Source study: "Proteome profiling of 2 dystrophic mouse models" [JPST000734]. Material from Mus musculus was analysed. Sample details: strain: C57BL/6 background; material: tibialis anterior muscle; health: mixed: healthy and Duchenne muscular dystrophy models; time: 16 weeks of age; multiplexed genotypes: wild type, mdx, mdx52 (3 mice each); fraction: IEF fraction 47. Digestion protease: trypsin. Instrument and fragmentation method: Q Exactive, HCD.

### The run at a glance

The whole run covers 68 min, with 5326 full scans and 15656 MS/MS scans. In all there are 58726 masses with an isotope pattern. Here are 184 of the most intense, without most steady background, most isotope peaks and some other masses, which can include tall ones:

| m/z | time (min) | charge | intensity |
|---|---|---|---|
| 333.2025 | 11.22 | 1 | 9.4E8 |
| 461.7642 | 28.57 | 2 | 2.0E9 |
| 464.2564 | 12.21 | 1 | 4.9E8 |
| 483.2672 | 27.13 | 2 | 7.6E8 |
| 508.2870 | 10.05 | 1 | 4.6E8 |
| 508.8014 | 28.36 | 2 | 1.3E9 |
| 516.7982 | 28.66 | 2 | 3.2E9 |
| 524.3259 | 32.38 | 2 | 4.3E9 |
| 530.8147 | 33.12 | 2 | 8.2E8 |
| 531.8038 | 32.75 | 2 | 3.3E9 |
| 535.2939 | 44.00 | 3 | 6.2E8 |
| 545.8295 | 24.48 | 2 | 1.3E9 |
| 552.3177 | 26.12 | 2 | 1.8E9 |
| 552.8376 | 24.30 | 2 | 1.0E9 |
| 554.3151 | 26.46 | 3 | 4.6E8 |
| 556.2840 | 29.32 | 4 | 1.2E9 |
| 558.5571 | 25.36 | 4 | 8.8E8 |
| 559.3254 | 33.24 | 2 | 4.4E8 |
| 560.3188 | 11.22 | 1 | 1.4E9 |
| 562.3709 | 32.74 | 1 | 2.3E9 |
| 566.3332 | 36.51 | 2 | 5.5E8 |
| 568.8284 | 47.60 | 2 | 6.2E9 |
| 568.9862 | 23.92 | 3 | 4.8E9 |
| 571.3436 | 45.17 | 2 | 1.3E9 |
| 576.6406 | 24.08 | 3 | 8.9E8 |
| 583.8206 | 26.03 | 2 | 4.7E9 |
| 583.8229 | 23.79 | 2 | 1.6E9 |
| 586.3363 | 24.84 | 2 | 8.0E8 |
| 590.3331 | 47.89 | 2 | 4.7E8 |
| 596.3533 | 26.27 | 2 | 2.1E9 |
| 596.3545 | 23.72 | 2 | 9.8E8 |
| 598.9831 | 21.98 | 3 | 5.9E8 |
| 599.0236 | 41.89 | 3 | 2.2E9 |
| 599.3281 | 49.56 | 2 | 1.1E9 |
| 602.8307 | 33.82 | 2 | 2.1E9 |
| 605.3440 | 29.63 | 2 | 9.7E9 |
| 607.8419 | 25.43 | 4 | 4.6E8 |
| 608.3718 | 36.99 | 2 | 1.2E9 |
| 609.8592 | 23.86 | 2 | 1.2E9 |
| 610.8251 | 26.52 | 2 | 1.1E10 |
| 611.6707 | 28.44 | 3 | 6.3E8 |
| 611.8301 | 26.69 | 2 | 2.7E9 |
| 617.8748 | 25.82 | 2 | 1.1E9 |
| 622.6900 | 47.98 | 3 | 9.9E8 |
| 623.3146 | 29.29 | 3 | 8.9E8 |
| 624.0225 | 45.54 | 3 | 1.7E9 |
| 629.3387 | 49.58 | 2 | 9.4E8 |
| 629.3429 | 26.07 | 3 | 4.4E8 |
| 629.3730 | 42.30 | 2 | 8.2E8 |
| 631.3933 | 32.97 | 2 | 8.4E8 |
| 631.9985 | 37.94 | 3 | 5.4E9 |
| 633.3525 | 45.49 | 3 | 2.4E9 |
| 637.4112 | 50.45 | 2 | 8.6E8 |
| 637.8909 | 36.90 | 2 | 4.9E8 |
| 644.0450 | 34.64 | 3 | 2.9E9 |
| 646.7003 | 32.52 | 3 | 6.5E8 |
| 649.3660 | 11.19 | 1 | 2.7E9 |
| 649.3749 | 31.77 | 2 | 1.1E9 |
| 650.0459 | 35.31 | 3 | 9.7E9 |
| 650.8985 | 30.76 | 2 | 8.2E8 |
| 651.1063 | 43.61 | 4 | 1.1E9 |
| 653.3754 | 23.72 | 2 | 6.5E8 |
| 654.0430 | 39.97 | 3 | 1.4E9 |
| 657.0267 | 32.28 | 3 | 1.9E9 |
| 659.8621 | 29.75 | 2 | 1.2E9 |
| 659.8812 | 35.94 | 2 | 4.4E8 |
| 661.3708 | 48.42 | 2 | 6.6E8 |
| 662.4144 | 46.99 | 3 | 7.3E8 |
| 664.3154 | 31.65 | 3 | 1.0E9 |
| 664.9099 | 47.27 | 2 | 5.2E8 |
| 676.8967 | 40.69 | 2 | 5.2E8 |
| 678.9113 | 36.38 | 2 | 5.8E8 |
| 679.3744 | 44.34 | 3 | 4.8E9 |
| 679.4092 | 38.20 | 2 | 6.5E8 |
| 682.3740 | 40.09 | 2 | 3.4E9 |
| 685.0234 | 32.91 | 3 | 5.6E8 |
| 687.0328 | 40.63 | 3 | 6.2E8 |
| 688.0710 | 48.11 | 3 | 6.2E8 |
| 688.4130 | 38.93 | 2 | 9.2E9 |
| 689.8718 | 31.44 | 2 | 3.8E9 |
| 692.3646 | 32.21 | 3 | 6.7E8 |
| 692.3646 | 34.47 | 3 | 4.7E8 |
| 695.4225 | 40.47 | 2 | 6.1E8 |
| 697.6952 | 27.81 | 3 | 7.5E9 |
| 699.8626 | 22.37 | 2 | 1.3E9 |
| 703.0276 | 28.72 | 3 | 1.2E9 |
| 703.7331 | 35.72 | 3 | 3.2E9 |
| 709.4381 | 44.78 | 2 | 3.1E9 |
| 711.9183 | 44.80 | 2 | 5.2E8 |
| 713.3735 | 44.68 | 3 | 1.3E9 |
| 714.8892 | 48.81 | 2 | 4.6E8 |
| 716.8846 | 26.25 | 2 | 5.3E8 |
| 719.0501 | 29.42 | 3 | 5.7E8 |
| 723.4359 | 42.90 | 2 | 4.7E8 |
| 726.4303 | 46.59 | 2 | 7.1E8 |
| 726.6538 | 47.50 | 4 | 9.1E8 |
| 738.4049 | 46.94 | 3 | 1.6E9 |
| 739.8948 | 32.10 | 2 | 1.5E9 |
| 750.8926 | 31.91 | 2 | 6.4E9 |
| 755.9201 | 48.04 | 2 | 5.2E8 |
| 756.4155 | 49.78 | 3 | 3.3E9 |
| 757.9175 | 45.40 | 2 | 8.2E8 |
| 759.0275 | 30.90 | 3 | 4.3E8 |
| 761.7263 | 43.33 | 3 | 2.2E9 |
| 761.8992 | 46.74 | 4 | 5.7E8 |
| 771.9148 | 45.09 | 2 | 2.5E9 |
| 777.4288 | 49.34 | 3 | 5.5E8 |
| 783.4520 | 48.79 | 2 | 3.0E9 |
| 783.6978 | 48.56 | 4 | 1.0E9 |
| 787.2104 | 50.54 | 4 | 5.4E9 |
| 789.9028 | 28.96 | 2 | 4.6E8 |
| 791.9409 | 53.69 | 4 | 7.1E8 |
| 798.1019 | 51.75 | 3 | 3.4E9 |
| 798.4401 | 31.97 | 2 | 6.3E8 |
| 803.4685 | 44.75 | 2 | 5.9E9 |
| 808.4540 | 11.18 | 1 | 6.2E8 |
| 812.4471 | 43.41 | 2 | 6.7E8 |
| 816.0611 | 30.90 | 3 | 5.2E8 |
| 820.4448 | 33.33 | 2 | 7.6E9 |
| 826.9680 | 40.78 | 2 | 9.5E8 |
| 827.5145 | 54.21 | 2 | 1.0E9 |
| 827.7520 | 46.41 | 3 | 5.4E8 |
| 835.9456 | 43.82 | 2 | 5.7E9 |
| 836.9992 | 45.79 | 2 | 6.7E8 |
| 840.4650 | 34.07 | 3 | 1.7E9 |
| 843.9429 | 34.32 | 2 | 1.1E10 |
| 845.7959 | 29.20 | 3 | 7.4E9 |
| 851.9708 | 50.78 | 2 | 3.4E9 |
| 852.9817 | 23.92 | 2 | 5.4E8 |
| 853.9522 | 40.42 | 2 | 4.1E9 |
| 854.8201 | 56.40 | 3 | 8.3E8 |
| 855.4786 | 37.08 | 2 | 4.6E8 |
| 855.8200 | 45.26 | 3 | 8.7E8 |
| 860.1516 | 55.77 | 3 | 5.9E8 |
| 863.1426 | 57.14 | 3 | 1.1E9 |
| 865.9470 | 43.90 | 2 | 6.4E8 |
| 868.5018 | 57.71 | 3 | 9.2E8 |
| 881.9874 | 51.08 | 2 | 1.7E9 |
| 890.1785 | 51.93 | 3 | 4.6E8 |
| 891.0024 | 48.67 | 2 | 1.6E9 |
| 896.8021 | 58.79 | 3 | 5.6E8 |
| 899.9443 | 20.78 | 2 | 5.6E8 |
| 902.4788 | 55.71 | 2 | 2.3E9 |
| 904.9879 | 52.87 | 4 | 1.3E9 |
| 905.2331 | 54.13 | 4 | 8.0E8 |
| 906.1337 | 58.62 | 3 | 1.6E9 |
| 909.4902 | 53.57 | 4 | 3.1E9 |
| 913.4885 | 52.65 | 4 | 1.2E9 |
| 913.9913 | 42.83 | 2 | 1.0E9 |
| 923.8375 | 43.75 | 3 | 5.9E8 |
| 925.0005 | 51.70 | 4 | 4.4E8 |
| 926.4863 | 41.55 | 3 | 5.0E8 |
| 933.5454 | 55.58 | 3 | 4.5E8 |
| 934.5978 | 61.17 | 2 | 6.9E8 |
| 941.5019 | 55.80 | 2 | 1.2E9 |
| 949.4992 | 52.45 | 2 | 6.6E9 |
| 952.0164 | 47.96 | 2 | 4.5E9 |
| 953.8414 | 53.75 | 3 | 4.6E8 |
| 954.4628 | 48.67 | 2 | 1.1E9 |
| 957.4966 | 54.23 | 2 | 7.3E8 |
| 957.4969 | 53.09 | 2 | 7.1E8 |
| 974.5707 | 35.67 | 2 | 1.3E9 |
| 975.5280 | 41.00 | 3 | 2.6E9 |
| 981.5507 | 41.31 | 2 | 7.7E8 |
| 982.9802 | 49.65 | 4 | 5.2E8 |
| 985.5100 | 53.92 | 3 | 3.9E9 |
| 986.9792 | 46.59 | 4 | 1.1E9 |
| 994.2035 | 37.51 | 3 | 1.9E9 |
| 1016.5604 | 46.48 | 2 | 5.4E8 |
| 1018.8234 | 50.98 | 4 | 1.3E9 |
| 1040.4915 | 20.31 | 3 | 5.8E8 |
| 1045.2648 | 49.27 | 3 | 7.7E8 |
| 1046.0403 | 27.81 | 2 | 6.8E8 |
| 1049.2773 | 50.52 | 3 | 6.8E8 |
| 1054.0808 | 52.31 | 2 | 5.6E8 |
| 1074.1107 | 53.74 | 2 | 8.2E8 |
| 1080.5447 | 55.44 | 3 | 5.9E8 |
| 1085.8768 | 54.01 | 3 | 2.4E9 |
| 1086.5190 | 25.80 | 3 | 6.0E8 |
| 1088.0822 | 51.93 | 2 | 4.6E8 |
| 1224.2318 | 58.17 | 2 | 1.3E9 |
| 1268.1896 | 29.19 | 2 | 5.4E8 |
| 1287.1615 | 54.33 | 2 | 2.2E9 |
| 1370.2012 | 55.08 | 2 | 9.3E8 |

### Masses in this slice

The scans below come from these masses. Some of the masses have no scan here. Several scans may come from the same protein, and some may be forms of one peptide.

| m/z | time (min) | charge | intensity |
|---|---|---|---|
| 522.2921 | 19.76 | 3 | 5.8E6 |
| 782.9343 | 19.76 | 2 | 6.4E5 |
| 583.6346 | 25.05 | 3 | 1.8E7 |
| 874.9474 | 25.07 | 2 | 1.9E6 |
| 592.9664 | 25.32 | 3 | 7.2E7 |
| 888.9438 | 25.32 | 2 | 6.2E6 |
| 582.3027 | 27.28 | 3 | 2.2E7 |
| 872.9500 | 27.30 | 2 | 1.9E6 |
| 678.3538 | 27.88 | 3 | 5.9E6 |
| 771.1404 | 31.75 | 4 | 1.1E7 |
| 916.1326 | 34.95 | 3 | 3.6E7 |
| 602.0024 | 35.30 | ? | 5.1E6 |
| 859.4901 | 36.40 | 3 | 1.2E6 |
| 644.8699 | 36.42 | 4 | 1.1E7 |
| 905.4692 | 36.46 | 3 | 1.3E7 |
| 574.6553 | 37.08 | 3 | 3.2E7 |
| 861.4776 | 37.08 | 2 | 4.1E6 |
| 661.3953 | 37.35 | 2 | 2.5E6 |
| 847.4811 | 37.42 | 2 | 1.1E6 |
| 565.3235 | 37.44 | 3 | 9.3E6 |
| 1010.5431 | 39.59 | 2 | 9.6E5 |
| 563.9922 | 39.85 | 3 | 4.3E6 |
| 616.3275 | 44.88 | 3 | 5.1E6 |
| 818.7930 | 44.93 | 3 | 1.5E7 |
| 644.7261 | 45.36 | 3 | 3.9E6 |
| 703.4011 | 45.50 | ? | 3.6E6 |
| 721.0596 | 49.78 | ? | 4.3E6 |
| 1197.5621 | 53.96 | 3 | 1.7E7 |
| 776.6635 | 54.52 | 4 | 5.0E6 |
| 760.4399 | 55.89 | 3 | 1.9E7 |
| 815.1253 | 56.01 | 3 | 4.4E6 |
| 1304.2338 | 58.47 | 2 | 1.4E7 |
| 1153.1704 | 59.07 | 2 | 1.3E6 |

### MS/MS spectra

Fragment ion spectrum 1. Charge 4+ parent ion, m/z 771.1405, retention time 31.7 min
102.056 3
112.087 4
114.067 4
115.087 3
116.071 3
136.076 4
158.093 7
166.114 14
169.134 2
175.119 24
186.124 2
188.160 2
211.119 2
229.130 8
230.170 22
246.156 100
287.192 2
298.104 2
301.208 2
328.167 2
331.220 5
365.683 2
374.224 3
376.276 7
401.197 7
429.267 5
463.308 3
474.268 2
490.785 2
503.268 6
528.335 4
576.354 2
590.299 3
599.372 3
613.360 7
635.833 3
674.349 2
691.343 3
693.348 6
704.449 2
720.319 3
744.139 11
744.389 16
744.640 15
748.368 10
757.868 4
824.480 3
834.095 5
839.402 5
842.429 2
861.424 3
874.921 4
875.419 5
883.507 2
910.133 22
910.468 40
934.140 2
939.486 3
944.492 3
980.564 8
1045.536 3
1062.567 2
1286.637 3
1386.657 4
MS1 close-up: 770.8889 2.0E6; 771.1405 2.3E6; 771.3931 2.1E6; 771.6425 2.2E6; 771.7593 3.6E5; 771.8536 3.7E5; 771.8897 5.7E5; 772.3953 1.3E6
Best candidate: (+229.16)-AQVASEAGAGVPRPSGASSLEEPEEDRR, 90%
Protein: EH domain-binding protein 1-like protein 1 (Ehbp1l1, Q99MS7)
Explained peaks:
102.06: imm(E)
112.09: imm(R-NH3)
158.09: y1-NH3
166.11: y2++
175.12: y1
230.17: cleaved tag
301.21: b1
331.22: y2
401.20: y6++
429.27: b2
528.34: b3
599.37: b4

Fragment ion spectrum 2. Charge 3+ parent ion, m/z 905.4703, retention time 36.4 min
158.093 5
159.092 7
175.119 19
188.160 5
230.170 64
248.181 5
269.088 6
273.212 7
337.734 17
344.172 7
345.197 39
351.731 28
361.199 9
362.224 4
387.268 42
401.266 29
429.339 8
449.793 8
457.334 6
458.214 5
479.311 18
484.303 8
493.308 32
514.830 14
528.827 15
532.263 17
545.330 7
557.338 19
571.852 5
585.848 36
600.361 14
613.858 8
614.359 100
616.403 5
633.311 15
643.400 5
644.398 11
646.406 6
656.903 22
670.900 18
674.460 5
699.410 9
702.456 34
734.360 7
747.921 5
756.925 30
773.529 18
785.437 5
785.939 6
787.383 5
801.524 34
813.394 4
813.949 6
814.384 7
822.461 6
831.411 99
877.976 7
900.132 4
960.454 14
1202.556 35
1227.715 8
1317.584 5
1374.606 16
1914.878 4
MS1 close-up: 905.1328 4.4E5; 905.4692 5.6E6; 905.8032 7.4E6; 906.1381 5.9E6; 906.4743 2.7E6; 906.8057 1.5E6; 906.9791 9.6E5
Best candidate: (+229.16)-DK(+229.16)VPSAGGGIGDGGQEPTTGNWR, 99%
Protein: a variant or close relative of Dynamin-1-like protein (Dnm1l, Q8K1M6)
Explained peaks:
158.09: y1-NH3
159.09: imm(W)
175.12: y1
230.17: cleaved tag
344.17: y2-NH3
345.20: b1
351.73: b2++
361.20: y2
401.27: b3++
429.34: int. K(+229.16)V-CO
449.79: b4++
457.33: int. K(+229.16)V
458.21: y3-NH3
484.30: b5-H2O++
493.31: b5++
528.83: b6++
532.26: y4
557.34: b7++
585.85: b8++
614.36: b9++
633.31: y5
670.90: b10++
674.46: a2
699.41: b11++
702.46: b2
734.36: y6
747.92: b12-H2O++
756.93: b12++
773.53: a3
785.44: b13++
785.94: b13++ 13C
801.52: b3
813.39: y7-H2O
813.95: b14++
814.38: y7-NH3
831.41: y7
877.98: b15++
960.45: y8
1202.56: y11
1227.72: b9
1317.58: y12
1374.61: y13

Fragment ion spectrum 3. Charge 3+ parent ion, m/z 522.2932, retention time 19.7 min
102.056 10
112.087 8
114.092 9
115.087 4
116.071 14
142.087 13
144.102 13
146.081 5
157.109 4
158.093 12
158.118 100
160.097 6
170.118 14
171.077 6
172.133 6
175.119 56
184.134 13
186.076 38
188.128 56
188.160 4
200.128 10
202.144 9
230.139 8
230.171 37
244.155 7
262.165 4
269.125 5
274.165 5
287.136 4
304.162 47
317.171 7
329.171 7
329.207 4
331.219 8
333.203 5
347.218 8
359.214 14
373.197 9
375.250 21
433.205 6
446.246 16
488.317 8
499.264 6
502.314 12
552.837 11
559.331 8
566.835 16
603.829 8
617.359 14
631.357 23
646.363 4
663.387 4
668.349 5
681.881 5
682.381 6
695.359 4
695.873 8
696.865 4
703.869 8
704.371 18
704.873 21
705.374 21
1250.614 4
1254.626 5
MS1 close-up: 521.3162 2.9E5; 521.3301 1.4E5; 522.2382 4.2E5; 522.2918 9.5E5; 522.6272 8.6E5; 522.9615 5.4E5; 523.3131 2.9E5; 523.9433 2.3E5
Best candidate: (+229.16)-ESLSK(+229.16)EEER, 99%
Protein: Iron-sulfur clusters transporter ABCB7, mitochondrial (Abcb7, Q61102)
Explained peaks:
102.06: imm(E)
112.09: imm(R-NH3)
157.11: y1-H2O
158.09: y1-NH3
175.12: y1
230.17: cleaved tag
287.14: y2-NH3
304.16: y2
331.22: a1
359.21: b1
433.21: y3
446.25: b2
502.31: b5++
559.33: b3
566.84: b6++
603.83: y8++
631.36: b7++
646.36: b4
695.87: b8++

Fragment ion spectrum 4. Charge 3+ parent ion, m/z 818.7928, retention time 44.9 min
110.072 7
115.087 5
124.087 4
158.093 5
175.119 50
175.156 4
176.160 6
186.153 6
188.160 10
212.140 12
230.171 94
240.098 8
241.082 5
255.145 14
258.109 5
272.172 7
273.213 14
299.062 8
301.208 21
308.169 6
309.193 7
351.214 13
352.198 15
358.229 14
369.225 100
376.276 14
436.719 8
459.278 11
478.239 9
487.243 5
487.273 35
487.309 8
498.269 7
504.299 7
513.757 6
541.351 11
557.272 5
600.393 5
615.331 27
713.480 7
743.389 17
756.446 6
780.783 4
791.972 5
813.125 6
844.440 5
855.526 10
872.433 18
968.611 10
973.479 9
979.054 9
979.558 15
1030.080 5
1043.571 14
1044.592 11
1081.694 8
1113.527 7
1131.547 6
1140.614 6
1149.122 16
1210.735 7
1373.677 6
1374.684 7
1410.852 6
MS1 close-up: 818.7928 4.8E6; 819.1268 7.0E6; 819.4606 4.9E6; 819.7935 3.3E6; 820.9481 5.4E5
Best candidate: (+229.16)-AGEQQETASLELLK(+229.16)EPPR, 99%
Protein: Nuclear mitotic apparatus protein 1 (Numa1, E9Q7G0)
Explained peaks:
158.09: y1-NH3
175.12: y1
230.17: cleaved tag
240.10: int. EQ-H2O
255.15: y2-NH3
258.11: int. EQ
272.17: y2
273.21: a1
301.21: b1
351.21: y3-H2O
352.20: y3-NH3
358.23: b2
369.23: y3
459.28: a3
487.27: b3
487.31: int. K(+229.16)E
498.27: y4
541.35: y7++
600.39: int. LK(+229.16)E
615.33: b4
713.48: int. ELLK(+229.16)
743.39: b5
791.97: y12++
844.44: a6
855.53: y5
872.43: b6
968.61: y6
973.48: b7
979.05: b14++
979.56: b14++ 13C
1043.57: b15++
1081.69: y7
1131.55: b9
1210.74: y8
1373.68: b11
1374.68: b11 13C
1410.85: y10

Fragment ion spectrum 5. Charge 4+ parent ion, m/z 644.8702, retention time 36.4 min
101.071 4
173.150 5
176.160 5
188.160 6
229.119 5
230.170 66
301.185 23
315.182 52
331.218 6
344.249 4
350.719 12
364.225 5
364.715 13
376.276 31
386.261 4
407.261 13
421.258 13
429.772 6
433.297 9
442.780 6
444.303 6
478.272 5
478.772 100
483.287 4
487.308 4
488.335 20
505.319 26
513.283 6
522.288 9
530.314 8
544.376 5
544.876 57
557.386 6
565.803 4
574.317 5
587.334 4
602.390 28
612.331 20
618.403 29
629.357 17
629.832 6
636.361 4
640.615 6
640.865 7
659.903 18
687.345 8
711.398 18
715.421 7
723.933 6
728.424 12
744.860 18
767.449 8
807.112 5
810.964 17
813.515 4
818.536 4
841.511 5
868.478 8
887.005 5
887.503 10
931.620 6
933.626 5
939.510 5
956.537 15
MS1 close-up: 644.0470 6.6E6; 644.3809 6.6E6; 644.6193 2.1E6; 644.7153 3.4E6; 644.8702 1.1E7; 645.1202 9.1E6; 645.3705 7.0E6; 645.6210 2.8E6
Best candidate: (+229.16)-RGGEVLDSSQDDIK(+229.16)LEK(+229.16), 99%
Protein: ATP-dependent clpX-like chaperone, mitochondrial (Clpx, Q9JHS4)
Explained peaks:
101.07: imm(Q)
229.12: int. EV
230.17: cleaved tag
315.18: b4++
364.72: b5++
376.28: y1
421.26: b6++
478.77: b7++
483.29: b3-NH3
487.31: y2-H2O
488.34: y4++
505.32: y2
513.28: b8-H2O++
522.29: b8++
544.88: y5++
565.80: b9++
602.39: y6++
612.33: b4-NH3
618.40: y3
629.36: b4
629.83: b10++
640.62: p-NH3++++
640.87: p-NH3++++ 13C
659.90: y7++
687.35: b11++
711.40: b5-NH3
715.42: y8-NH3++
723.93: y8++
728.42: b5
744.86: b12++
767.45: y9++
810.96: y10++
813.52: a6
841.51: b6
868.48: y11++
939.51: b7-NH3
956.54: b7

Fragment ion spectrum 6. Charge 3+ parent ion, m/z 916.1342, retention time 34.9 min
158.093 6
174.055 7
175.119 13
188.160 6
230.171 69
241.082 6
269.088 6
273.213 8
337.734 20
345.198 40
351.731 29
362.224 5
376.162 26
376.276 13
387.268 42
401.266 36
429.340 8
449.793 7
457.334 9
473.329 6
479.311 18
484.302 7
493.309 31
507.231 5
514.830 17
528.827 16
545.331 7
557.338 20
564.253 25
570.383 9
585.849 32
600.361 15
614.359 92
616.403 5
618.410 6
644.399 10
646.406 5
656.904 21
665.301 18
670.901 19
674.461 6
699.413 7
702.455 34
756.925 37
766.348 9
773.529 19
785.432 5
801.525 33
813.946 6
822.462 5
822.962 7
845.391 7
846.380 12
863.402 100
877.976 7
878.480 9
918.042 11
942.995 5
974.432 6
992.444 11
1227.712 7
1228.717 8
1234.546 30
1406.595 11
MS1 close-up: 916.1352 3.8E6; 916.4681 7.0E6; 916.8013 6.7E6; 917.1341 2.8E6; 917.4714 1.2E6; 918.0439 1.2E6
Compared with scan 2, this peptide measures about 31.99 Da heavier. Recurring here: that scan's b9++, b10++, b11++, b12++, b13++, b14++, b15++ and y1. Moved by the same mass: scan 2's y4 to 564.25, y5 to 665.30, y6 to 766.35, y7 to 863.40, y8 to 992.44.
Best candidate: (+229.16)-DK(+229.16)VPSAGGGIGDGGQEPTTGNW(+31.99)R, 90%
Protein: a variant or close relative of Dynamin-1-like protein (Dnm1l, Q8K1M6)
Explained peaks:
158.09: y1-NH3
175.12: y1
230.17: cleaved tag
345.20: b1
351.73: b2++
376.16: y2-NH3
401.27: b3++
429.34: int. K(+229.16)V-CO
449.79: b4++
457.33: int. K(+229.16)V
484.30: b5-H2O++
493.31: b5++
507.23: y3
528.83: b6++
557.34: b7++
564.25: y4
585.85: b8++
614.36: b9++
665.30: y5
670.90: b10++
674.46: a2
699.41: b11++
702.46: b2
756.93: b12++
766.35: y6
773.53: a3
785.43: b13++
801.53: b3
813.95: b14++
845.39: y7-H2O
846.38: y7-NH3
863.40: y7
877.98: b15++
878.48: b15++ 13C
974.43: y8-H2O
992.44: y8
1227.71: b9
1228.72: b9 13C
1234.55: y11
1406.60: y13

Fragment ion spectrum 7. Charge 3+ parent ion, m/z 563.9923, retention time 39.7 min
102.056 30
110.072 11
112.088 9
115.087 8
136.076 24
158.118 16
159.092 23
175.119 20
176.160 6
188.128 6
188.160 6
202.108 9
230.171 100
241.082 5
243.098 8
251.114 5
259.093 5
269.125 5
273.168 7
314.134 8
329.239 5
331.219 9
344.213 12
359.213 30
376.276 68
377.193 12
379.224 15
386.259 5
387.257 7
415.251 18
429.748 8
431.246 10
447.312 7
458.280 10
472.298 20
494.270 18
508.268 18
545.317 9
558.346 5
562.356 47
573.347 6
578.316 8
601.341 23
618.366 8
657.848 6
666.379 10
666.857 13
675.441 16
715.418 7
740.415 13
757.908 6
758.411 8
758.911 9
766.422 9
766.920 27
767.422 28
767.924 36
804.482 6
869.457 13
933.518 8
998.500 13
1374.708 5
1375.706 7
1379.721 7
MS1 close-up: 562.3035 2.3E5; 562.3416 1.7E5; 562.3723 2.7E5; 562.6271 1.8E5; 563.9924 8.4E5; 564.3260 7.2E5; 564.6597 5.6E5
Best candidate: (+229.16)-ELEREELWK(+229.16), 99%
Protein: Serine/threonine-protein phosphatase 2A 56 kDa regulatory subunit alpha isoform (Ppp2r5a, Q6PD03)
Explained peaks:
102.06: imm(E)
112.09: imm(R-NH3)
159.09: imm(W)
230.17: cleaved tag
273.17: y2-NH3++
331.22: a1
359.21: b1
376.28: y1
379.22: b4++
472.30: b2
508.27: b6++
545.32: y6++
562.36: y2
573.35: a3
601.34: b3
657.85: b8++
666.38: y8++
675.44: y3
740.42: b4-NH3
804.48: y4
869.46: b5-NH3
933.52: y5
998.50: b6-NH3

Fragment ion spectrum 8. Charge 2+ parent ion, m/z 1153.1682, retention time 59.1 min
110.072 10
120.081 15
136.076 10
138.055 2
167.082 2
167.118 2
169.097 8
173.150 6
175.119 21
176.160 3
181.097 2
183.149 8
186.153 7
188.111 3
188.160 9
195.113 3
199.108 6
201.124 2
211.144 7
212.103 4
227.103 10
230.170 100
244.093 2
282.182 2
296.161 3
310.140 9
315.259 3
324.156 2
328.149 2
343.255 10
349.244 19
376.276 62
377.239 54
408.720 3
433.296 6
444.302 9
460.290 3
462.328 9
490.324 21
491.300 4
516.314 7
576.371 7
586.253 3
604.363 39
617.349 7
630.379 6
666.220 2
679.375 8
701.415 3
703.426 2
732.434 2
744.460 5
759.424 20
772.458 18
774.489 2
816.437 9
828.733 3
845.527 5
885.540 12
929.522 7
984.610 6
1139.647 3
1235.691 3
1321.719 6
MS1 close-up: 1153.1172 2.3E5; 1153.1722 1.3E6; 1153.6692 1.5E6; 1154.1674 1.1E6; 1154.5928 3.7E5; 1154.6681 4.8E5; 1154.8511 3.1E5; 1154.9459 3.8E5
Best candidate: (+229.16)-FINPAIVSPYEAGILDK(+229.16), 98%
Protein: Neurofibromin (Nf1, Q04690)
Explained peaks:
120.08: imm(F)
136.08: imm(Y)
169.10: int. PA
212.10: int. NP
230.17: cleaved tag
282.18: int. PAI
349.24: a1
376.28: y1
377.24: b1
462.33: a2
490.32: b2
491.30: y2
576.37: a3
604.36: b3
701.42: b4
744.46: a5
772.46: b5
774.49: y5
845.53: y6
885.54: b6
984.61: b7
1321.72: y10

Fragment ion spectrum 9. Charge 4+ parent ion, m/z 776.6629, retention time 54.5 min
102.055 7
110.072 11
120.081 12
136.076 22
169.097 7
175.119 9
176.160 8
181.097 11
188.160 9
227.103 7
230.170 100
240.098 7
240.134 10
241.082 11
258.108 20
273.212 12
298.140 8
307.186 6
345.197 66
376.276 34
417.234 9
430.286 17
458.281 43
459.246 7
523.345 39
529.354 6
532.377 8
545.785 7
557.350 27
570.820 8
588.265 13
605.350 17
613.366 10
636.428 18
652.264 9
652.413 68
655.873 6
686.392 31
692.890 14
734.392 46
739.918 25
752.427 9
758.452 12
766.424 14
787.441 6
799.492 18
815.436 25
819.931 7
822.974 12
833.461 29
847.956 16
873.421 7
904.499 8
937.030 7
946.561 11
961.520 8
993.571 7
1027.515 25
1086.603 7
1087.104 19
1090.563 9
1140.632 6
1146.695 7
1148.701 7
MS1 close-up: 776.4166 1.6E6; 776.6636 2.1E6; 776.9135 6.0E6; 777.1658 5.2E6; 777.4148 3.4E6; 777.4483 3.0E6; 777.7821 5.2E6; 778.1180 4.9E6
Best candidate: (+229.16)-LFDEVQEVIYC(+57.02)PAAVHNDLEK(+229.16)R, 95%
Protein: Secernin-3 (Scrn3, Q3TMH2)
Explained peaks:
102.06: imm(E)
110.07: imm(H)
120.08: imm(F)
136.08: imm(Y)
175.12: y1
230.17: cleaved tag
240.13: int. PAA
532.38: y2
570.82: y7++
605.35: b3
655.87: y9++
734.39: b4
739.92: y11++
819.93: y12++
833.46: b5
961.52: b6
1090.56: b7
1140.63: y7

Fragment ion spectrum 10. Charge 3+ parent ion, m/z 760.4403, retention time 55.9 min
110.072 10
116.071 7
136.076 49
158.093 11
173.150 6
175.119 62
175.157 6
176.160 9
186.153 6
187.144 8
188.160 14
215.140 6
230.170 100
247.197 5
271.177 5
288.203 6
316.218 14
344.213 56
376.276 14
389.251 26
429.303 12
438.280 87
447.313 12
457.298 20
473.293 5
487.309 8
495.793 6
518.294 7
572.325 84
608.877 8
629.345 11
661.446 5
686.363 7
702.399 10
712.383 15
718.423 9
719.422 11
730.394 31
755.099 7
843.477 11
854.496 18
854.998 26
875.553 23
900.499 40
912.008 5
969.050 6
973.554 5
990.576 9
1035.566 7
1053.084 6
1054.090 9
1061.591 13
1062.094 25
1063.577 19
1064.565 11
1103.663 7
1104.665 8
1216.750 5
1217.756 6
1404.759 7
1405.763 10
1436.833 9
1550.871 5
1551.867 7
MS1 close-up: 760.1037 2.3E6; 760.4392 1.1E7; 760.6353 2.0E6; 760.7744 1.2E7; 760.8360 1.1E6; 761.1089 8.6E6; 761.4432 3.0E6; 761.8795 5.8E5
Best candidate: (+229.16)-NLDGTLGYLLDK(+229.16)ETLR, 99%
Protein: Protein zer-1 homolog (Zer1, Q80ZJ6)
Explained peaks:
136.08: imm(Y)
158.09: y1-NH3
175.12: y1
187.14: int. TL-CO
215.14: int. TL
230.17: cleaved tag
271.18: y2-NH3
288.20: y2
316.22: a1
344.21: b1
389.25: y3
429.30: a2
438.28: y5++
457.30: b2
473.29: int. DK(+229.16)
487.31: int. K(+229.16)E
495.79: y6++
518.29: y4
572.33: b3
608.88: y8++
629.35: b4
702.40: a5
712.38: b5-H2O
730.39: b5
843.48: b6
854.50: y13++
855.00: y13++ 13C
875.55: y5
900.50: b7
912.01: y14++
973.55: y6-NH3
990.58: y6
1103.66: y7
1104.67: y7 13C
1216.75: y8
1217.76: y8 13C
1404.76: b11
1405.76: b11 13C
1436.83: y10

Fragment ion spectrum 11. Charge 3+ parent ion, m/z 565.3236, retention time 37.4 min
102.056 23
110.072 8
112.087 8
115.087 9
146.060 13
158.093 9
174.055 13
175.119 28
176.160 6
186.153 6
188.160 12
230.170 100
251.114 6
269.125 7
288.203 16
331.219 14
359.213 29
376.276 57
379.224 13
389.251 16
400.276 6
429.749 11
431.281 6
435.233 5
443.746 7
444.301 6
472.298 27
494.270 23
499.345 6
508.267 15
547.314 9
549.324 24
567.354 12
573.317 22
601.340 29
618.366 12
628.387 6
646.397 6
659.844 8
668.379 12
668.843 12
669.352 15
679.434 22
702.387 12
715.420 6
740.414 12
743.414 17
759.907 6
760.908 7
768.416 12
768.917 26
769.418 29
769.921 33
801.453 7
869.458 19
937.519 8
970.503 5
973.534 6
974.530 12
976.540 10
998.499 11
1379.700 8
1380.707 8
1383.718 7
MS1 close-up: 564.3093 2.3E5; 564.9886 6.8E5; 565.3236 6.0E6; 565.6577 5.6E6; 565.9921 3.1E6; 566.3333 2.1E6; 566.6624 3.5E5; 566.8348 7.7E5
Relative to scan 7, the neutral mass is about 3.99 Da heavier. The peaks in common include that scan's b1, b2, b3, b4++, b6++ and y1. Moved by the same mass, divided by the ion's charge: that scan's b8++ to 659.84, y3 to 679.43, y5 to 937.52, y6++ to 547.31, y8++ to 668.38.
Best candidate: (+229.16)-ELEREELW(+3.99)K(+229.16), 90%
Protein: Serine/threonine-protein phosphatase 2A 56 kDa regulatory subunit alpha isoform (Ppp2r5a, Q6PD03)
Explained peaks:
102.06: imm(E)
112.09: imm(R-NH3)
230.17: cleaved tag
331.22: a1
359.21: b1
376.28: y1
379.22: b4++
435.23: b5-NH3++
443.75: b5++
444.30: a2
472.30: b2
508.27: b6++
547.31: y6++
549.32: y2-NH3
601.34: b3
659.84: b8++
668.38: y8++
679.43: y3
740.41: b4-NH3
869.46: b5-NH3
937.52: y5
998.50: b6-NH3

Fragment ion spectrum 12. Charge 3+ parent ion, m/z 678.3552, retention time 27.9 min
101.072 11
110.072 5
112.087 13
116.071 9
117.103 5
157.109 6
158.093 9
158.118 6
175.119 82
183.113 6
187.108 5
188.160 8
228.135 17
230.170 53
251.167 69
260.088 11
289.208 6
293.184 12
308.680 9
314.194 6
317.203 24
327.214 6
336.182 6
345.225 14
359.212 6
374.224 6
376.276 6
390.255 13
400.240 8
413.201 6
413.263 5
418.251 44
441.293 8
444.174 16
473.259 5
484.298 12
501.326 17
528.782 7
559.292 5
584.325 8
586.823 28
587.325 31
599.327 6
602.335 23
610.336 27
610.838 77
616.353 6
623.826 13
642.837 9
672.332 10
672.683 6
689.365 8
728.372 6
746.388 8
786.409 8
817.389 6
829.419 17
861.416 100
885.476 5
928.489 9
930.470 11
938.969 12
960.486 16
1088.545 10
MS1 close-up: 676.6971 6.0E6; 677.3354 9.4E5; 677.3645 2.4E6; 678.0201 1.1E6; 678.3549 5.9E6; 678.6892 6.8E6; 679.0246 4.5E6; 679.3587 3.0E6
Best candidate: (+229.16)-STPSSGDVQVTEDAVRR, 99%
Protein: General transcription factor IIF subunit 1 (Gtf2f1, Q3THK3)
Explained peaks:
101.07: imm(Q)
112.09: imm(R-NH3)
157.11: y1-H2O
158.09: y1-NH3
175.12: y1
228.14: int. VQ
230.17: cleaved tag
251.17: y4++
260.09: int. SGD
289.21: a1
308.68: y5++
314.19: y2-NH3
317.20: b1
327.21: int. AVR
390.26: a2
400.24: b2-H2O
413.26: y3-NH3
418.25: b2
444.17: int. PSSGD
473.26: y8++
484.30: y4-NH3
501.33: y4
584.33: b4-H2O
586.82: y10++
587.33: y10++ 13C
599.33: y5-NH3
602.34: b4
616.35: y5
672.68: p-NH3+++
689.37: b5
728.37: b6-H2O
746.39: b6
829.42: y7-NH3
861.42: b7
928.49: y8-NH3
960.49: b8
1088.55: b9

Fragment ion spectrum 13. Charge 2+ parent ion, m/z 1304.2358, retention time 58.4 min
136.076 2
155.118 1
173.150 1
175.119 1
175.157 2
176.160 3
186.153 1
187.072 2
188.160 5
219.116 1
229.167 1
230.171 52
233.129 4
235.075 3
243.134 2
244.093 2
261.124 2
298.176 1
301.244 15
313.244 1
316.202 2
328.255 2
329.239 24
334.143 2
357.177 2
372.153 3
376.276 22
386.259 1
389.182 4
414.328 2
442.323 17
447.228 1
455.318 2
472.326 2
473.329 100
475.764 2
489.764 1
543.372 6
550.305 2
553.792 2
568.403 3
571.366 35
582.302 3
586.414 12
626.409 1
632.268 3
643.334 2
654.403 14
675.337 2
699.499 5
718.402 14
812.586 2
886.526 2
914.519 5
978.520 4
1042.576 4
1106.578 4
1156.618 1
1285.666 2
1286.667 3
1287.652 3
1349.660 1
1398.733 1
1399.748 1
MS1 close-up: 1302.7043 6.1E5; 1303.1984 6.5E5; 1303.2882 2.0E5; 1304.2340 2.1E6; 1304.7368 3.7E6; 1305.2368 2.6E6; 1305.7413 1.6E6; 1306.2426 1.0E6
Best candidate: (+229.16)-VLEM(+15.99)PYQGGELSM(+15.99)VILLPK(+229.16), 99%
Protein: Leukocyte elastase inhibitor A (Serpinb1a, Q9D154)
Explained peaks:
136.08: imm(Y)
187.07: int. GE
230.17: cleaved tag
233.13: int. PY-CO
235.08: int. SM(+15.99)
243.13: int. LE
244.09: int. GGE
261.12: int. PY
301.24: a1
329.24: b1
334.14: int. SM(+15.99)V
357.18: int. GGEL
372.15: int. QGGE
376.28: y1
389.18: int. PYQ
414.33: a2
442.32: b2
447.23: int. LSM(+15.99)V
455.32: y2-H2O
473.33: y2
543.37: a3
568.40: y3-H2O
571.37: b3
586.41: y3
632.27: int. PYQGGE
654.40: b4-CH4SO
699.50: y4
718.40: b4
812.59: y5
914.52: b6-CH4SO
978.52: b6
1042.58: b7-CH4SO
1106.58: b7
1156.62: b9-CH4SO
1285.67: b10-CH4SO
1286.67: b10-CH4SO 13C
1349.66: b10

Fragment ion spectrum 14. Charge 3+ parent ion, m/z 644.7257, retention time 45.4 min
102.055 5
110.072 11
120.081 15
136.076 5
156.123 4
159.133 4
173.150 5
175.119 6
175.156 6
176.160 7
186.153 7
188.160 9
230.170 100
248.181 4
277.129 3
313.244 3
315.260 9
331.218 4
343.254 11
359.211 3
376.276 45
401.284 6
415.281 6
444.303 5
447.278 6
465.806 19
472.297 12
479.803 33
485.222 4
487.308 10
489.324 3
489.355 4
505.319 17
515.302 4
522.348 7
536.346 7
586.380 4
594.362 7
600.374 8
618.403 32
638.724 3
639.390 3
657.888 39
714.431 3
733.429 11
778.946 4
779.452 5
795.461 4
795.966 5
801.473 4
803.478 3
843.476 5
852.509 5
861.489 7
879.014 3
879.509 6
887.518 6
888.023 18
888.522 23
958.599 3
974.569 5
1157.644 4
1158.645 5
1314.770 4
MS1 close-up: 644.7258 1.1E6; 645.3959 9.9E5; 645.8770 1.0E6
Best candidate: (+229.16)-LEK(+229.16)EIQDLEK(+229.16), 99%
Protein: Palmdelphin (Palmd, Q9JHU2)
Explained peaks:
102.06: imm(E)
230.17: cleaved tag
315.26: a1
343.25: b1
376.28: y1
415.28: b3++
444.30: a2
472.30: b2
479.80: b4++
487.31: y2-H2O
505.32: y2
536.35: b5++
600.37: b6++
618.40: y3
638.72: p-H2O+++
657.89: b7++
714.43: b8++
733.43: y4
778.95: b9++
779.45: b9++ 13C
795.46: y9++
795.97: y9++ 13C
843.48: y5-H2O
861.49: y5
958.60: b4
974.57: y6
1314.77: b7

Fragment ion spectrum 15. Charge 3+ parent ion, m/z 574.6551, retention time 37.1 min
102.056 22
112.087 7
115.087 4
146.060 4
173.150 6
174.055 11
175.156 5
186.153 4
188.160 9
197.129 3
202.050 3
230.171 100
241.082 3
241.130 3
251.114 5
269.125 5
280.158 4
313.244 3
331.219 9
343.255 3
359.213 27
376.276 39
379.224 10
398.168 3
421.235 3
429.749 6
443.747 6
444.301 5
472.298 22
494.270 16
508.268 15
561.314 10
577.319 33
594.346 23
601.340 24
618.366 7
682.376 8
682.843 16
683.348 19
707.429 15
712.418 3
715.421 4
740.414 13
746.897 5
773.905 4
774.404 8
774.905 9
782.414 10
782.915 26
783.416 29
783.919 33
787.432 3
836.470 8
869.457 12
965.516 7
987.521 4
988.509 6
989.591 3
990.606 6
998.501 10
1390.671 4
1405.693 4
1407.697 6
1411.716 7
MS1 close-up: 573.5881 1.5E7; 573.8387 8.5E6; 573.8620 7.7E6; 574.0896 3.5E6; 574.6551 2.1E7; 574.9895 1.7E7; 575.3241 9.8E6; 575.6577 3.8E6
Compared with scan 7, the neutral mass is about 31.99 Da heavier. Shared peaks include that scan's b1, b2, b3, b4++, b6++ and y1. Moved by the same mass, divided by the ion's charge: that scan's y2 to 594.35, y3 to 707.43, y4 to 836.47, y5 to 965.52, y6++ to 561.31.
Best candidate: (+229.16)-ELEREELW(+31.99)K(+229.16), 90%
Protein: Serine/threonine-protein phosphatase 2A 56 kDa regulatory subunit alpha isoform (Ppp2r5a, Q6PD03)
Explained peaks:
102.06: imm(E)
112.09: imm(R-NH3)
230.17: cleaved tag
331.22: a1
359.21: b1
376.28: y1
379.22: b4++
443.75: b5++
444.30: a2
472.30: b2
508.27: b6++
561.31: y6++
577.32: y2-NH3
594.35: y2
601.34: b3
682.38: y8++
707.43: y3
740.41: b4-NH3
836.47: y4
869.46: b5-NH3
965.52: y5
998.50: b6-NH3

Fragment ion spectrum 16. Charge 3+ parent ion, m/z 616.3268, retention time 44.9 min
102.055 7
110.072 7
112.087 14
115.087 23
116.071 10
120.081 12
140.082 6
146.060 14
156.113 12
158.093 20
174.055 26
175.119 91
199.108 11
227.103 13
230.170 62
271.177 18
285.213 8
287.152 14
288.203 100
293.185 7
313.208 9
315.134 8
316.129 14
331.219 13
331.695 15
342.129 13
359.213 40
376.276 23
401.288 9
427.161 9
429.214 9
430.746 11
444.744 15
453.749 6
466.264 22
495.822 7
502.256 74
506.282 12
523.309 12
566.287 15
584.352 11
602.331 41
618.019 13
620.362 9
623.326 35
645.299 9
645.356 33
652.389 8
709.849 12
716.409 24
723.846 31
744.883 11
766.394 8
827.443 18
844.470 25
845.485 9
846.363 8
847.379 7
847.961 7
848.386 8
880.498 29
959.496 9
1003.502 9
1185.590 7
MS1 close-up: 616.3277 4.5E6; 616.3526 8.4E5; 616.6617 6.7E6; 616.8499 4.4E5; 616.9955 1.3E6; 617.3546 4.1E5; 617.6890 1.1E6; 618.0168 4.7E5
Best candidate: (+229.16)-EFRPEDQPW(+31.99)LLR, 90%
Protein: General transcription factor IIF subunit 1 (Gtf2f1, Q3THK3)
Explained peaks:
102.06: imm(E)
112.09: imm(R-NH3)
120.08: imm(F)
158.09: y1-NH3
175.12: y1
199.11: int. PE-CO
227.10: int. PE
230.17: cleaved tag
271.18: y2-NH3
288.20: y2
316.13: int. PW(+31.99)
331.22: a1
331.70: b3++
342.13: int. PED
359.21: b1
401.29: y3
429.21: int. PW(+31.99)L
444.74: b5++
502.26: b6++
506.28: b2
566.29: b7++
602.33: y4-NH3
645.36: b3-NH3
716.41: y5
723.85: b9++
744.88: y11++
827.44: y6-NH3
844.47: y6
959.50: y7
1003.50: b6
1185.59: y9

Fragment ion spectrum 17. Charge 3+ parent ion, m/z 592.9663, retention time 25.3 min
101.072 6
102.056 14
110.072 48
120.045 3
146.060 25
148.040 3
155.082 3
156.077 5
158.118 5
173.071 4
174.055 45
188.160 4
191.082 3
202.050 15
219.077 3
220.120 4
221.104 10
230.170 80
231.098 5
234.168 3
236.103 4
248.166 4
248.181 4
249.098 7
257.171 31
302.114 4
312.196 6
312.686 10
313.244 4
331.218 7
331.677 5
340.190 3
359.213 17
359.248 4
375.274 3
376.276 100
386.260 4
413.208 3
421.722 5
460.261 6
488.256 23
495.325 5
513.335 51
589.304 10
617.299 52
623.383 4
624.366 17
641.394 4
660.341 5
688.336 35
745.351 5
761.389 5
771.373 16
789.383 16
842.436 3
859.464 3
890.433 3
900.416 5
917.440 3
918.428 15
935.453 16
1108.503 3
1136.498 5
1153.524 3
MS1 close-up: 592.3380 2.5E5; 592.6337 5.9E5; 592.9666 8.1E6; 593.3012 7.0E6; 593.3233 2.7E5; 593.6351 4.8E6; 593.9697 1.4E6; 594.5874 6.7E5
Best candidate: (+229.16)-EEEATEW(+31.99)QHK(+229.16), 90%
Protein: Radixin (Rdx, P26043)
Explained peaks:
101.07: imm(Q)
102.06: imm(E)
110.07: imm(H)
230.17: cleaved tag
231.10: int. TE
257.17: y2++
312.69: y3-NH3++
331.22: a1
359.21: b1
359.25: y1-NH3
376.28: y1
421.72: y4-NH3++
460.26: a2
488.26: b2
495.33: y2-H2O
513.34: y2
589.30: a3
617.30: b3
623.38: y3-H2O
624.37: y3-NH3
641.39: y3
660.34: a4
688.34: b4
761.39: a5
771.37: b5-H2O
789.38: b5
842.44: y4-NH3
859.46: y4
890.43: a6
900.42: b6-H2O
918.43: b6
1108.50: a7
1136.50: b7

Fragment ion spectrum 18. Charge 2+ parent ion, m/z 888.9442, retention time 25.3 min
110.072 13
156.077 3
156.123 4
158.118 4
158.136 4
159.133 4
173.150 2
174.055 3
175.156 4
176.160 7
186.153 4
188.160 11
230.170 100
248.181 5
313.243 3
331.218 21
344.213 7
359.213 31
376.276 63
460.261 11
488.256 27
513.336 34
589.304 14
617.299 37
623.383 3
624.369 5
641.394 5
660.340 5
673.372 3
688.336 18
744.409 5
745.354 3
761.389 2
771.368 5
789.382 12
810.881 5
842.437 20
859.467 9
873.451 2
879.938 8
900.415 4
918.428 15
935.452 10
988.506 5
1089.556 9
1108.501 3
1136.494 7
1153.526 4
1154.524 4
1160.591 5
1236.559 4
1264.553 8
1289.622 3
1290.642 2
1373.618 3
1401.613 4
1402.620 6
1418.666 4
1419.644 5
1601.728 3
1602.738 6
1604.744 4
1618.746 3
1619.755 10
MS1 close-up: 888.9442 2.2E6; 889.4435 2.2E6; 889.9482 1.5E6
The same neutral mass as scan 17, in a different charge state and at about the same time. Recurring here: scan 17's b4, b5, b6, b7, y1, y2, y3 and y4.
Best candidate: (+229.16)-EEEATEW(+31.99)QHK(+229.16), 90%
Protein: Radixin (Rdx, P26043)
Explained peaks:
110.07: imm(H)
230.17: cleaved tag
331.22: a1
359.21: b1
376.28: y1
460.26: a2
488.26: b2
513.34: y2
589.30: a3
617.30: b3
623.38: y3-H2O
624.37: y3-NH3
641.39: y3
660.34: a4
688.34: b4
761.39: a5
771.37: b5-H2O
789.38: b5
842.44: y4-NH3
859.47: y4
879.94: p-H2O++
900.42: b6-H2O
918.43: b6
988.51: y5
1089.56: y6
1108.50: a7
1136.49: b7
1160.59: y7
1236.56: a8
1264.55: b8
1289.62: y8
1373.62: a9
1401.61: b9
1402.62: b9 13C
1418.67: y9

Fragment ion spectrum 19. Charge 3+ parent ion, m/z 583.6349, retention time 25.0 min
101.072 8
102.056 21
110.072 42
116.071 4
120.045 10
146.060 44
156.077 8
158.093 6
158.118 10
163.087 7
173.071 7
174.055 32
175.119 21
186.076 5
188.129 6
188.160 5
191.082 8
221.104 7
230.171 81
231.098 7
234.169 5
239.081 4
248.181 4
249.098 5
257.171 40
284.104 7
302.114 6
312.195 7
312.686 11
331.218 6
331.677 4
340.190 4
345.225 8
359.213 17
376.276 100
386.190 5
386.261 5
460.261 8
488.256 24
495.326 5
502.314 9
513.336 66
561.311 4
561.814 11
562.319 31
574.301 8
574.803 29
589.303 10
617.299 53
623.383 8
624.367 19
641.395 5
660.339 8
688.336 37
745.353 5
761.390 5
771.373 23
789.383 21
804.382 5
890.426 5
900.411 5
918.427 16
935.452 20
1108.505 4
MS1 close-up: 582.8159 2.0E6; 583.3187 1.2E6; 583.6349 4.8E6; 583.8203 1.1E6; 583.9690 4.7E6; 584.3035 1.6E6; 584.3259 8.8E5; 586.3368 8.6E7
Compared with scan 18, the neutral mass is about 27.99 Da lighter. Shared peaks include that scan's b2, b3, b4, b5, b6, y1, y2 and y3. Moved by the same mass: that scan's b7 to 1108.51.
Best candidate: (+229.16)-EEEATEW(+3.99)QHK(+229.16), 90%
Protein: Radixin (Rdx, P26043)
Explained peaks:
101.07: imm(Q)
102.06: imm(E)
110.07: imm(H)
230.17: cleaved tag
231.10: int. TE
257.17: y2++
312.69: y3-NH3++
331.22: a1
359.21: b1
376.28: y1
460.26: a2
488.26: b2
495.33: y2-H2O
513.34: y2
589.30: a3
617.30: b3
623.38: y3-H2O
624.37: y3-NH3
641.40: y3
660.34: a4
688.34: b4
761.39: a5
771.37: b5-H2O
789.38: b5
890.43: a6
900.41: b6-H2O
918.43: b6
1108.51: b7

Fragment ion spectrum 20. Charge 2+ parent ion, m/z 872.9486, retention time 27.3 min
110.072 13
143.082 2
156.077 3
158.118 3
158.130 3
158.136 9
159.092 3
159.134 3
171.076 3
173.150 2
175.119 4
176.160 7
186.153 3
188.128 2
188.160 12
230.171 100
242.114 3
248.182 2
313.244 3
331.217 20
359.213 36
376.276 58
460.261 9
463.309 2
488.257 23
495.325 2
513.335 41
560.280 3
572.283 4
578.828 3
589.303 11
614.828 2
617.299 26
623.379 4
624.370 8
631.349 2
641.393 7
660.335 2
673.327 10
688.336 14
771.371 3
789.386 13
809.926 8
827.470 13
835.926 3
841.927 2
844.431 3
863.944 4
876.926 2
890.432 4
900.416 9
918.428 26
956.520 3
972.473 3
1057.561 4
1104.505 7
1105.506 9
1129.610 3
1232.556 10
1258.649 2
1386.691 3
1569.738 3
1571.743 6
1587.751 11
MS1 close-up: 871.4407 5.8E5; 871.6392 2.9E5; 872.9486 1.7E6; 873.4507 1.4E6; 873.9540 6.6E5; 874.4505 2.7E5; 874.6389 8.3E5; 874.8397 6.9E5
Compared with scan 19, the neutral mass is about 4.00 Da lighter. Recurring here: that scan's b2, b3, b4, b5, b6, y1, y2 and y3. Shifted by that mass: scan 19's b7 to 1104.51.
Best candidate: (+229.16)-EEEATEWQHK(+229.16), 99%
Protein: Radixin (Rdx, P26043)
Explained peaks:
110.07: imm(H)
159.09: imm(W)
230.17: cleaved tag
331.22: a1
359.21: b1
376.28: y1
460.26: a2
488.26: b2
495.33: y2-H2O
513.34: y2
589.30: a3
617.30: b3
623.38: y3-H2O
624.37: y3-NH3
641.39: y3
688.34: b4
771.37: b5-H2O
789.39: b5
827.47: y4
863.94: p-H2O++
890.43: a6
900.42: b6-H2O
918.43: b6
956.52: y5
1057.56: y6
1104.51: b7
1105.51: b7 13C
1232.56: b8
1386.69: y9

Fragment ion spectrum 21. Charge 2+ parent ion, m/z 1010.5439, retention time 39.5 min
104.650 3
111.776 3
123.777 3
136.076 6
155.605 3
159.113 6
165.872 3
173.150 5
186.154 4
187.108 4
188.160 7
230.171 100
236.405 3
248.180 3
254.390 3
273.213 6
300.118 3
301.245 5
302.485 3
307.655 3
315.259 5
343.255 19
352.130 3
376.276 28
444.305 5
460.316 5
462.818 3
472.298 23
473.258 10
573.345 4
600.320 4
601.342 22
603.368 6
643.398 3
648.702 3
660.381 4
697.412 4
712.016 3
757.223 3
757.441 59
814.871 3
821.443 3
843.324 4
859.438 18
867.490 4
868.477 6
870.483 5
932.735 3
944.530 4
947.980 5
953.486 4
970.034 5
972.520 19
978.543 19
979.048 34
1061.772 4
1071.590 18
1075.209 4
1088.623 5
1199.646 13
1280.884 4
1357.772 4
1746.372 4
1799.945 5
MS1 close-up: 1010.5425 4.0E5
Best candidate: (+229.16)-LEESGGGLVQPGGSM(+15.99)K(+229.16), 50% / (+229.16)-IEESGGGLVQPGGSM(+15.99)K(+229.16), 50%
Leucine and isoleucine cannot be told apart here.
Protein: Ig heavy chain V-III region A4 (P01796)
Explained peaks (best match):
230.17: cleaved tag
315.26: a1
343.26: b1
376.28: y1
444.31: a2
472.30: b2
573.35: a3
601.34: b3
603.37: y4-CH4SO
757.44: y6-CH4SO
821.44: y6
859.44: b7
944.53: a8
972.52: b8
978.54: p-CH4SO++
979.05: p-CH4SO++ 13C
1071.59: b9
1199.65: b10

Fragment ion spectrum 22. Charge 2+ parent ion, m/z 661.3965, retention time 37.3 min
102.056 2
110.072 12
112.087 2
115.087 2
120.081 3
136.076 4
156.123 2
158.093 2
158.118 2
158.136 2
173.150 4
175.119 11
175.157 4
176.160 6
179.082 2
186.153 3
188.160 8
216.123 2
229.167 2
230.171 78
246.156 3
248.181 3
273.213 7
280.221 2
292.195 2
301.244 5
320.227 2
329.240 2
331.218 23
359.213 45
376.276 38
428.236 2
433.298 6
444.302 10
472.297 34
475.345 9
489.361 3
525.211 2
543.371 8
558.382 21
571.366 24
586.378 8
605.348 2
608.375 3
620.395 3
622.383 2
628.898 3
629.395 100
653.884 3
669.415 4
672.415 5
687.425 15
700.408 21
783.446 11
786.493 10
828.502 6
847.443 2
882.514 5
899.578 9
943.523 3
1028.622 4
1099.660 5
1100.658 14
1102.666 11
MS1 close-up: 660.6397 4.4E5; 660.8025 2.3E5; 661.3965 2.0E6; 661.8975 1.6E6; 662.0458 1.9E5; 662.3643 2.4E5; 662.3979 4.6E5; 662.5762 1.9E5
Best candidate: (+229.16)-ELVEM(+15.99)VK(+229.16), 99%
Protein: DnaJ homolog subfamily C member 2 (Dnajc2, P54103)
Explained peaks:
102.06: imm(E)
230.17: cleaved tag
331.22: a1
359.21: b1
376.28: y1
444.30: a2
472.30: b2
475.35: y2
543.37: a3
558.38: y3-CH4SO
571.37: b3
605.35: y3-NH3
622.38: y3
629.40: p-CH4SO++
672.42: a4
687.43: y4-CH4SO
700.41: b4
783.45: b5-CH4SO
786.49: y5-CH4SO
847.44: b5
882.51: b6-CH4SO
899.58: y6-CH4SO

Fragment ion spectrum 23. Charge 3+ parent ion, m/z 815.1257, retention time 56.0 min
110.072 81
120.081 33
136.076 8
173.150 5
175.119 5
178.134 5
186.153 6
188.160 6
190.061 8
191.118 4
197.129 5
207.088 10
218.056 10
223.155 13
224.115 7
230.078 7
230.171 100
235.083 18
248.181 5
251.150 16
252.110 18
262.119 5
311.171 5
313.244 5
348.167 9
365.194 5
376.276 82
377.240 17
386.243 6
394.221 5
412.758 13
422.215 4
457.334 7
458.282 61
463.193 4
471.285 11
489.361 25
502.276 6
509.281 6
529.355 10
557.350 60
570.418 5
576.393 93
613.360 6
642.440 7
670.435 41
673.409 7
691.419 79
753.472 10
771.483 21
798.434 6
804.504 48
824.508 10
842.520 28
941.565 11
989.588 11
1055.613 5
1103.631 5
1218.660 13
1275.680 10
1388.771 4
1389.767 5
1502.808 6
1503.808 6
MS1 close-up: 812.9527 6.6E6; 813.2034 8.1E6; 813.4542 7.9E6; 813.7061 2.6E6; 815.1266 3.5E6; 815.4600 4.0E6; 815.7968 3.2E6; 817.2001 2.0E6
Best candidate: (+229.16)-K(+100.02)VITAFNDGLNHLDSLK(+229.16), 90%
Protein: Hemoglobin subunit beta-1 (Hbb-b1, P02088) (or a close relative)
Explained peaks:
110.07: imm(H)
120.08: imm(F)
223.16: int. HL-CO
224.12: int. NH-CO
230.08: int. ND
230.17: cleaved tag
251.15: int. HL
252.11: int. NH
262.12: int. FN
365.19: int. LNH
376.28: y1
377.24: b4-H2O++
386.24: b4++
412.76: b5-H2O++
422.22: int. GLNH
458.28: b1
471.29: y6++
489.36: y2
529.36: a2
557.35: b2
576.39: y3
613.36: y9++
642.44: a3
670.44: b3
673.41: y4-H2O
691.42: y4
753.47: b4-H2O
771.48: b4
804.50: y5
824.51: b5-H2O
842.52: b5
941.57: y6
989.59: b6
1055.61: y7
1103.63: b7
1218.66: b8
1275.68: b9
1388.77: b10
1389.77: b10 13C
1502.81: b11
1503.81: b11 13C

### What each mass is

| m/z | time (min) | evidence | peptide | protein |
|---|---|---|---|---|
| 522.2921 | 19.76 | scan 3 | (+229.16)-ESLSK(+229.16)EEER | Abcb7 |
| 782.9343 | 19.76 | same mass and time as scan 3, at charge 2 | (+229.16)-ESLSK(+229.16)EEER | Abcb7 |
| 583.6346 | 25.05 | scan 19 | (+229.16)-EEEATEW(+3.99)QHK(+229.16) | Rdx |
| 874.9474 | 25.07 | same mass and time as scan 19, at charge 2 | (+229.16)-EEEATEW(+3.99)QHK(+229.16) | Rdx |
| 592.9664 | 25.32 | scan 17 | (+229.16)-EEEATEW(+31.99)QHK(+229.16) | Rdx |
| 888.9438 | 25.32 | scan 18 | (+229.16)-EEEATEW(+31.99)QHK(+229.16) | Rdx |
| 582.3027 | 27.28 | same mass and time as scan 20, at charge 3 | (+229.16)-EEEATEWQHK(+229.16) | Rdx |
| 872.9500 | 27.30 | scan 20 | (+229.16)-EEEATEWQHK(+229.16) | Rdx |
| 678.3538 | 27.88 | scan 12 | (+229.16)-STPSSGDVQVTEDAVRR | Gtf2f1 |
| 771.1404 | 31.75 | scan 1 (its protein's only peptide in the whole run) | (+229.16)-AQVASEAGAGVPRPSGASSLEEPEEDRR | Ehbp1l1 (rests on one peptide) |
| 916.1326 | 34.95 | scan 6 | (+229.16)-DK(+229.16)VPSAGGGIGDGGQEPTTGNW(+31.99)R | a variant or close relative of Dnm1l |
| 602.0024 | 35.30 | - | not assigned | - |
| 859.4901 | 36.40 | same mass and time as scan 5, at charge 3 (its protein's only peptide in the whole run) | (+229.16)-RGGEVLDSSQDDIK(+229.16)LEK(+229.16) | Clpx (rests on one peptide) |
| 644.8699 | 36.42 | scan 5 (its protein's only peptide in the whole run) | (+229.16)-RGGEVLDSSQDDIK(+229.16)LEK(+229.16) | Clpx (rests on one peptide) |
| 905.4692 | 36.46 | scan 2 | (+229.16)-DK(+229.16)VPSAGGGIGDGGQEPTTGNWR | a variant or close relative of Dnm1l |
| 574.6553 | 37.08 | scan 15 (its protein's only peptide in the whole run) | (+229.16)-ELEREELW(+31.99)K(+229.16) | Ppp2r5a (rests on one peptide) |
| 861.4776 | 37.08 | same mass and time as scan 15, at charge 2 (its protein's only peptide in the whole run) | (+229.16)-ELEREELW(+31.99)K(+229.16) | Ppp2r5a (rests on one peptide) |
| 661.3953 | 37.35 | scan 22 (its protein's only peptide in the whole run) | (+229.16)-ELVEM(+15.99)VK(+229.16) | Dnajc2 (rests on one peptide) |
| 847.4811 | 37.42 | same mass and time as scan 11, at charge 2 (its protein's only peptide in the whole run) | (+229.16)-ELEREELW(+3.99)K(+229.16) | Ppp2r5a (rests on one peptide) |
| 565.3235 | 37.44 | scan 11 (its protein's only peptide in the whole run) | (+229.16)-ELEREELW(+3.99)K(+229.16) | Ppp2r5a (rests on one peptide) |
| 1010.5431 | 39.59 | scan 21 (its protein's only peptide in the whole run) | (+229.16)-LEESGGGLVQPGGSM(+15.99)K(+229.16) (I or L uncertain) | Ig heavy chain V-III region A4 (P01796) (rests on one peptide) |
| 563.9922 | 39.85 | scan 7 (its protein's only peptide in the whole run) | (+229.16)-ELEREELWK(+229.16) | Ppp2r5a (rests on one peptide) |
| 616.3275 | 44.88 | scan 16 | (+229.16)-EFRPEDQPW(+31.99)LLR | Gtf2f1 |
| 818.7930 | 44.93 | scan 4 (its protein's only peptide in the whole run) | (+229.16)-AGEQQETASLELLK(+229.16)EPPR | Numa1 (rests on one peptide) |
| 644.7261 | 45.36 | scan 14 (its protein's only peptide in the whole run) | (+229.16)-LEK(+229.16)EIQDLEK(+229.16) | Palmd (rests on one peptide) |
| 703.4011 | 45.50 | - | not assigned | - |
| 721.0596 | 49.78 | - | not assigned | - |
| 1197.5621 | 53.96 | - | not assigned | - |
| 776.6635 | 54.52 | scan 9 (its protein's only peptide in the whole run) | (+229.16)-LFDEVQEVIYC(+57.02)PAAVHNDLEK(+229.16)R | Scrn3 (rests on one peptide) |
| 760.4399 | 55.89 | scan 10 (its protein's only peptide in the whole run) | (+229.16)-NLDGTLGYLLDK(+229.16)ETLR | Zer1 (rests on one peptide) |
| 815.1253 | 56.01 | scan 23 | (+229.16)-K(+100.02)VITAFNDGLNHLDSLK(+229.16) | Hbb-b1 (or a close relative) |
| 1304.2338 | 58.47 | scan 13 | (+229.16)-VLEM(+15.99)PYQGGELSM(+15.99)VILLPK(+229.16) | Serpinb1a |
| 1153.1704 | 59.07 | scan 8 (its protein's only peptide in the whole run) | (+229.16)-FINPAIVSPYEAGILDK(+229.16) | Nf1 (rests on one peptide) |

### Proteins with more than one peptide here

- Scans 12 and 16: 2 peptides of General transcription factor IIF subunit 1 (Gtf2f1, Q3THK3). These scans cover residues 90-101 and 436-452 of its 508 residues.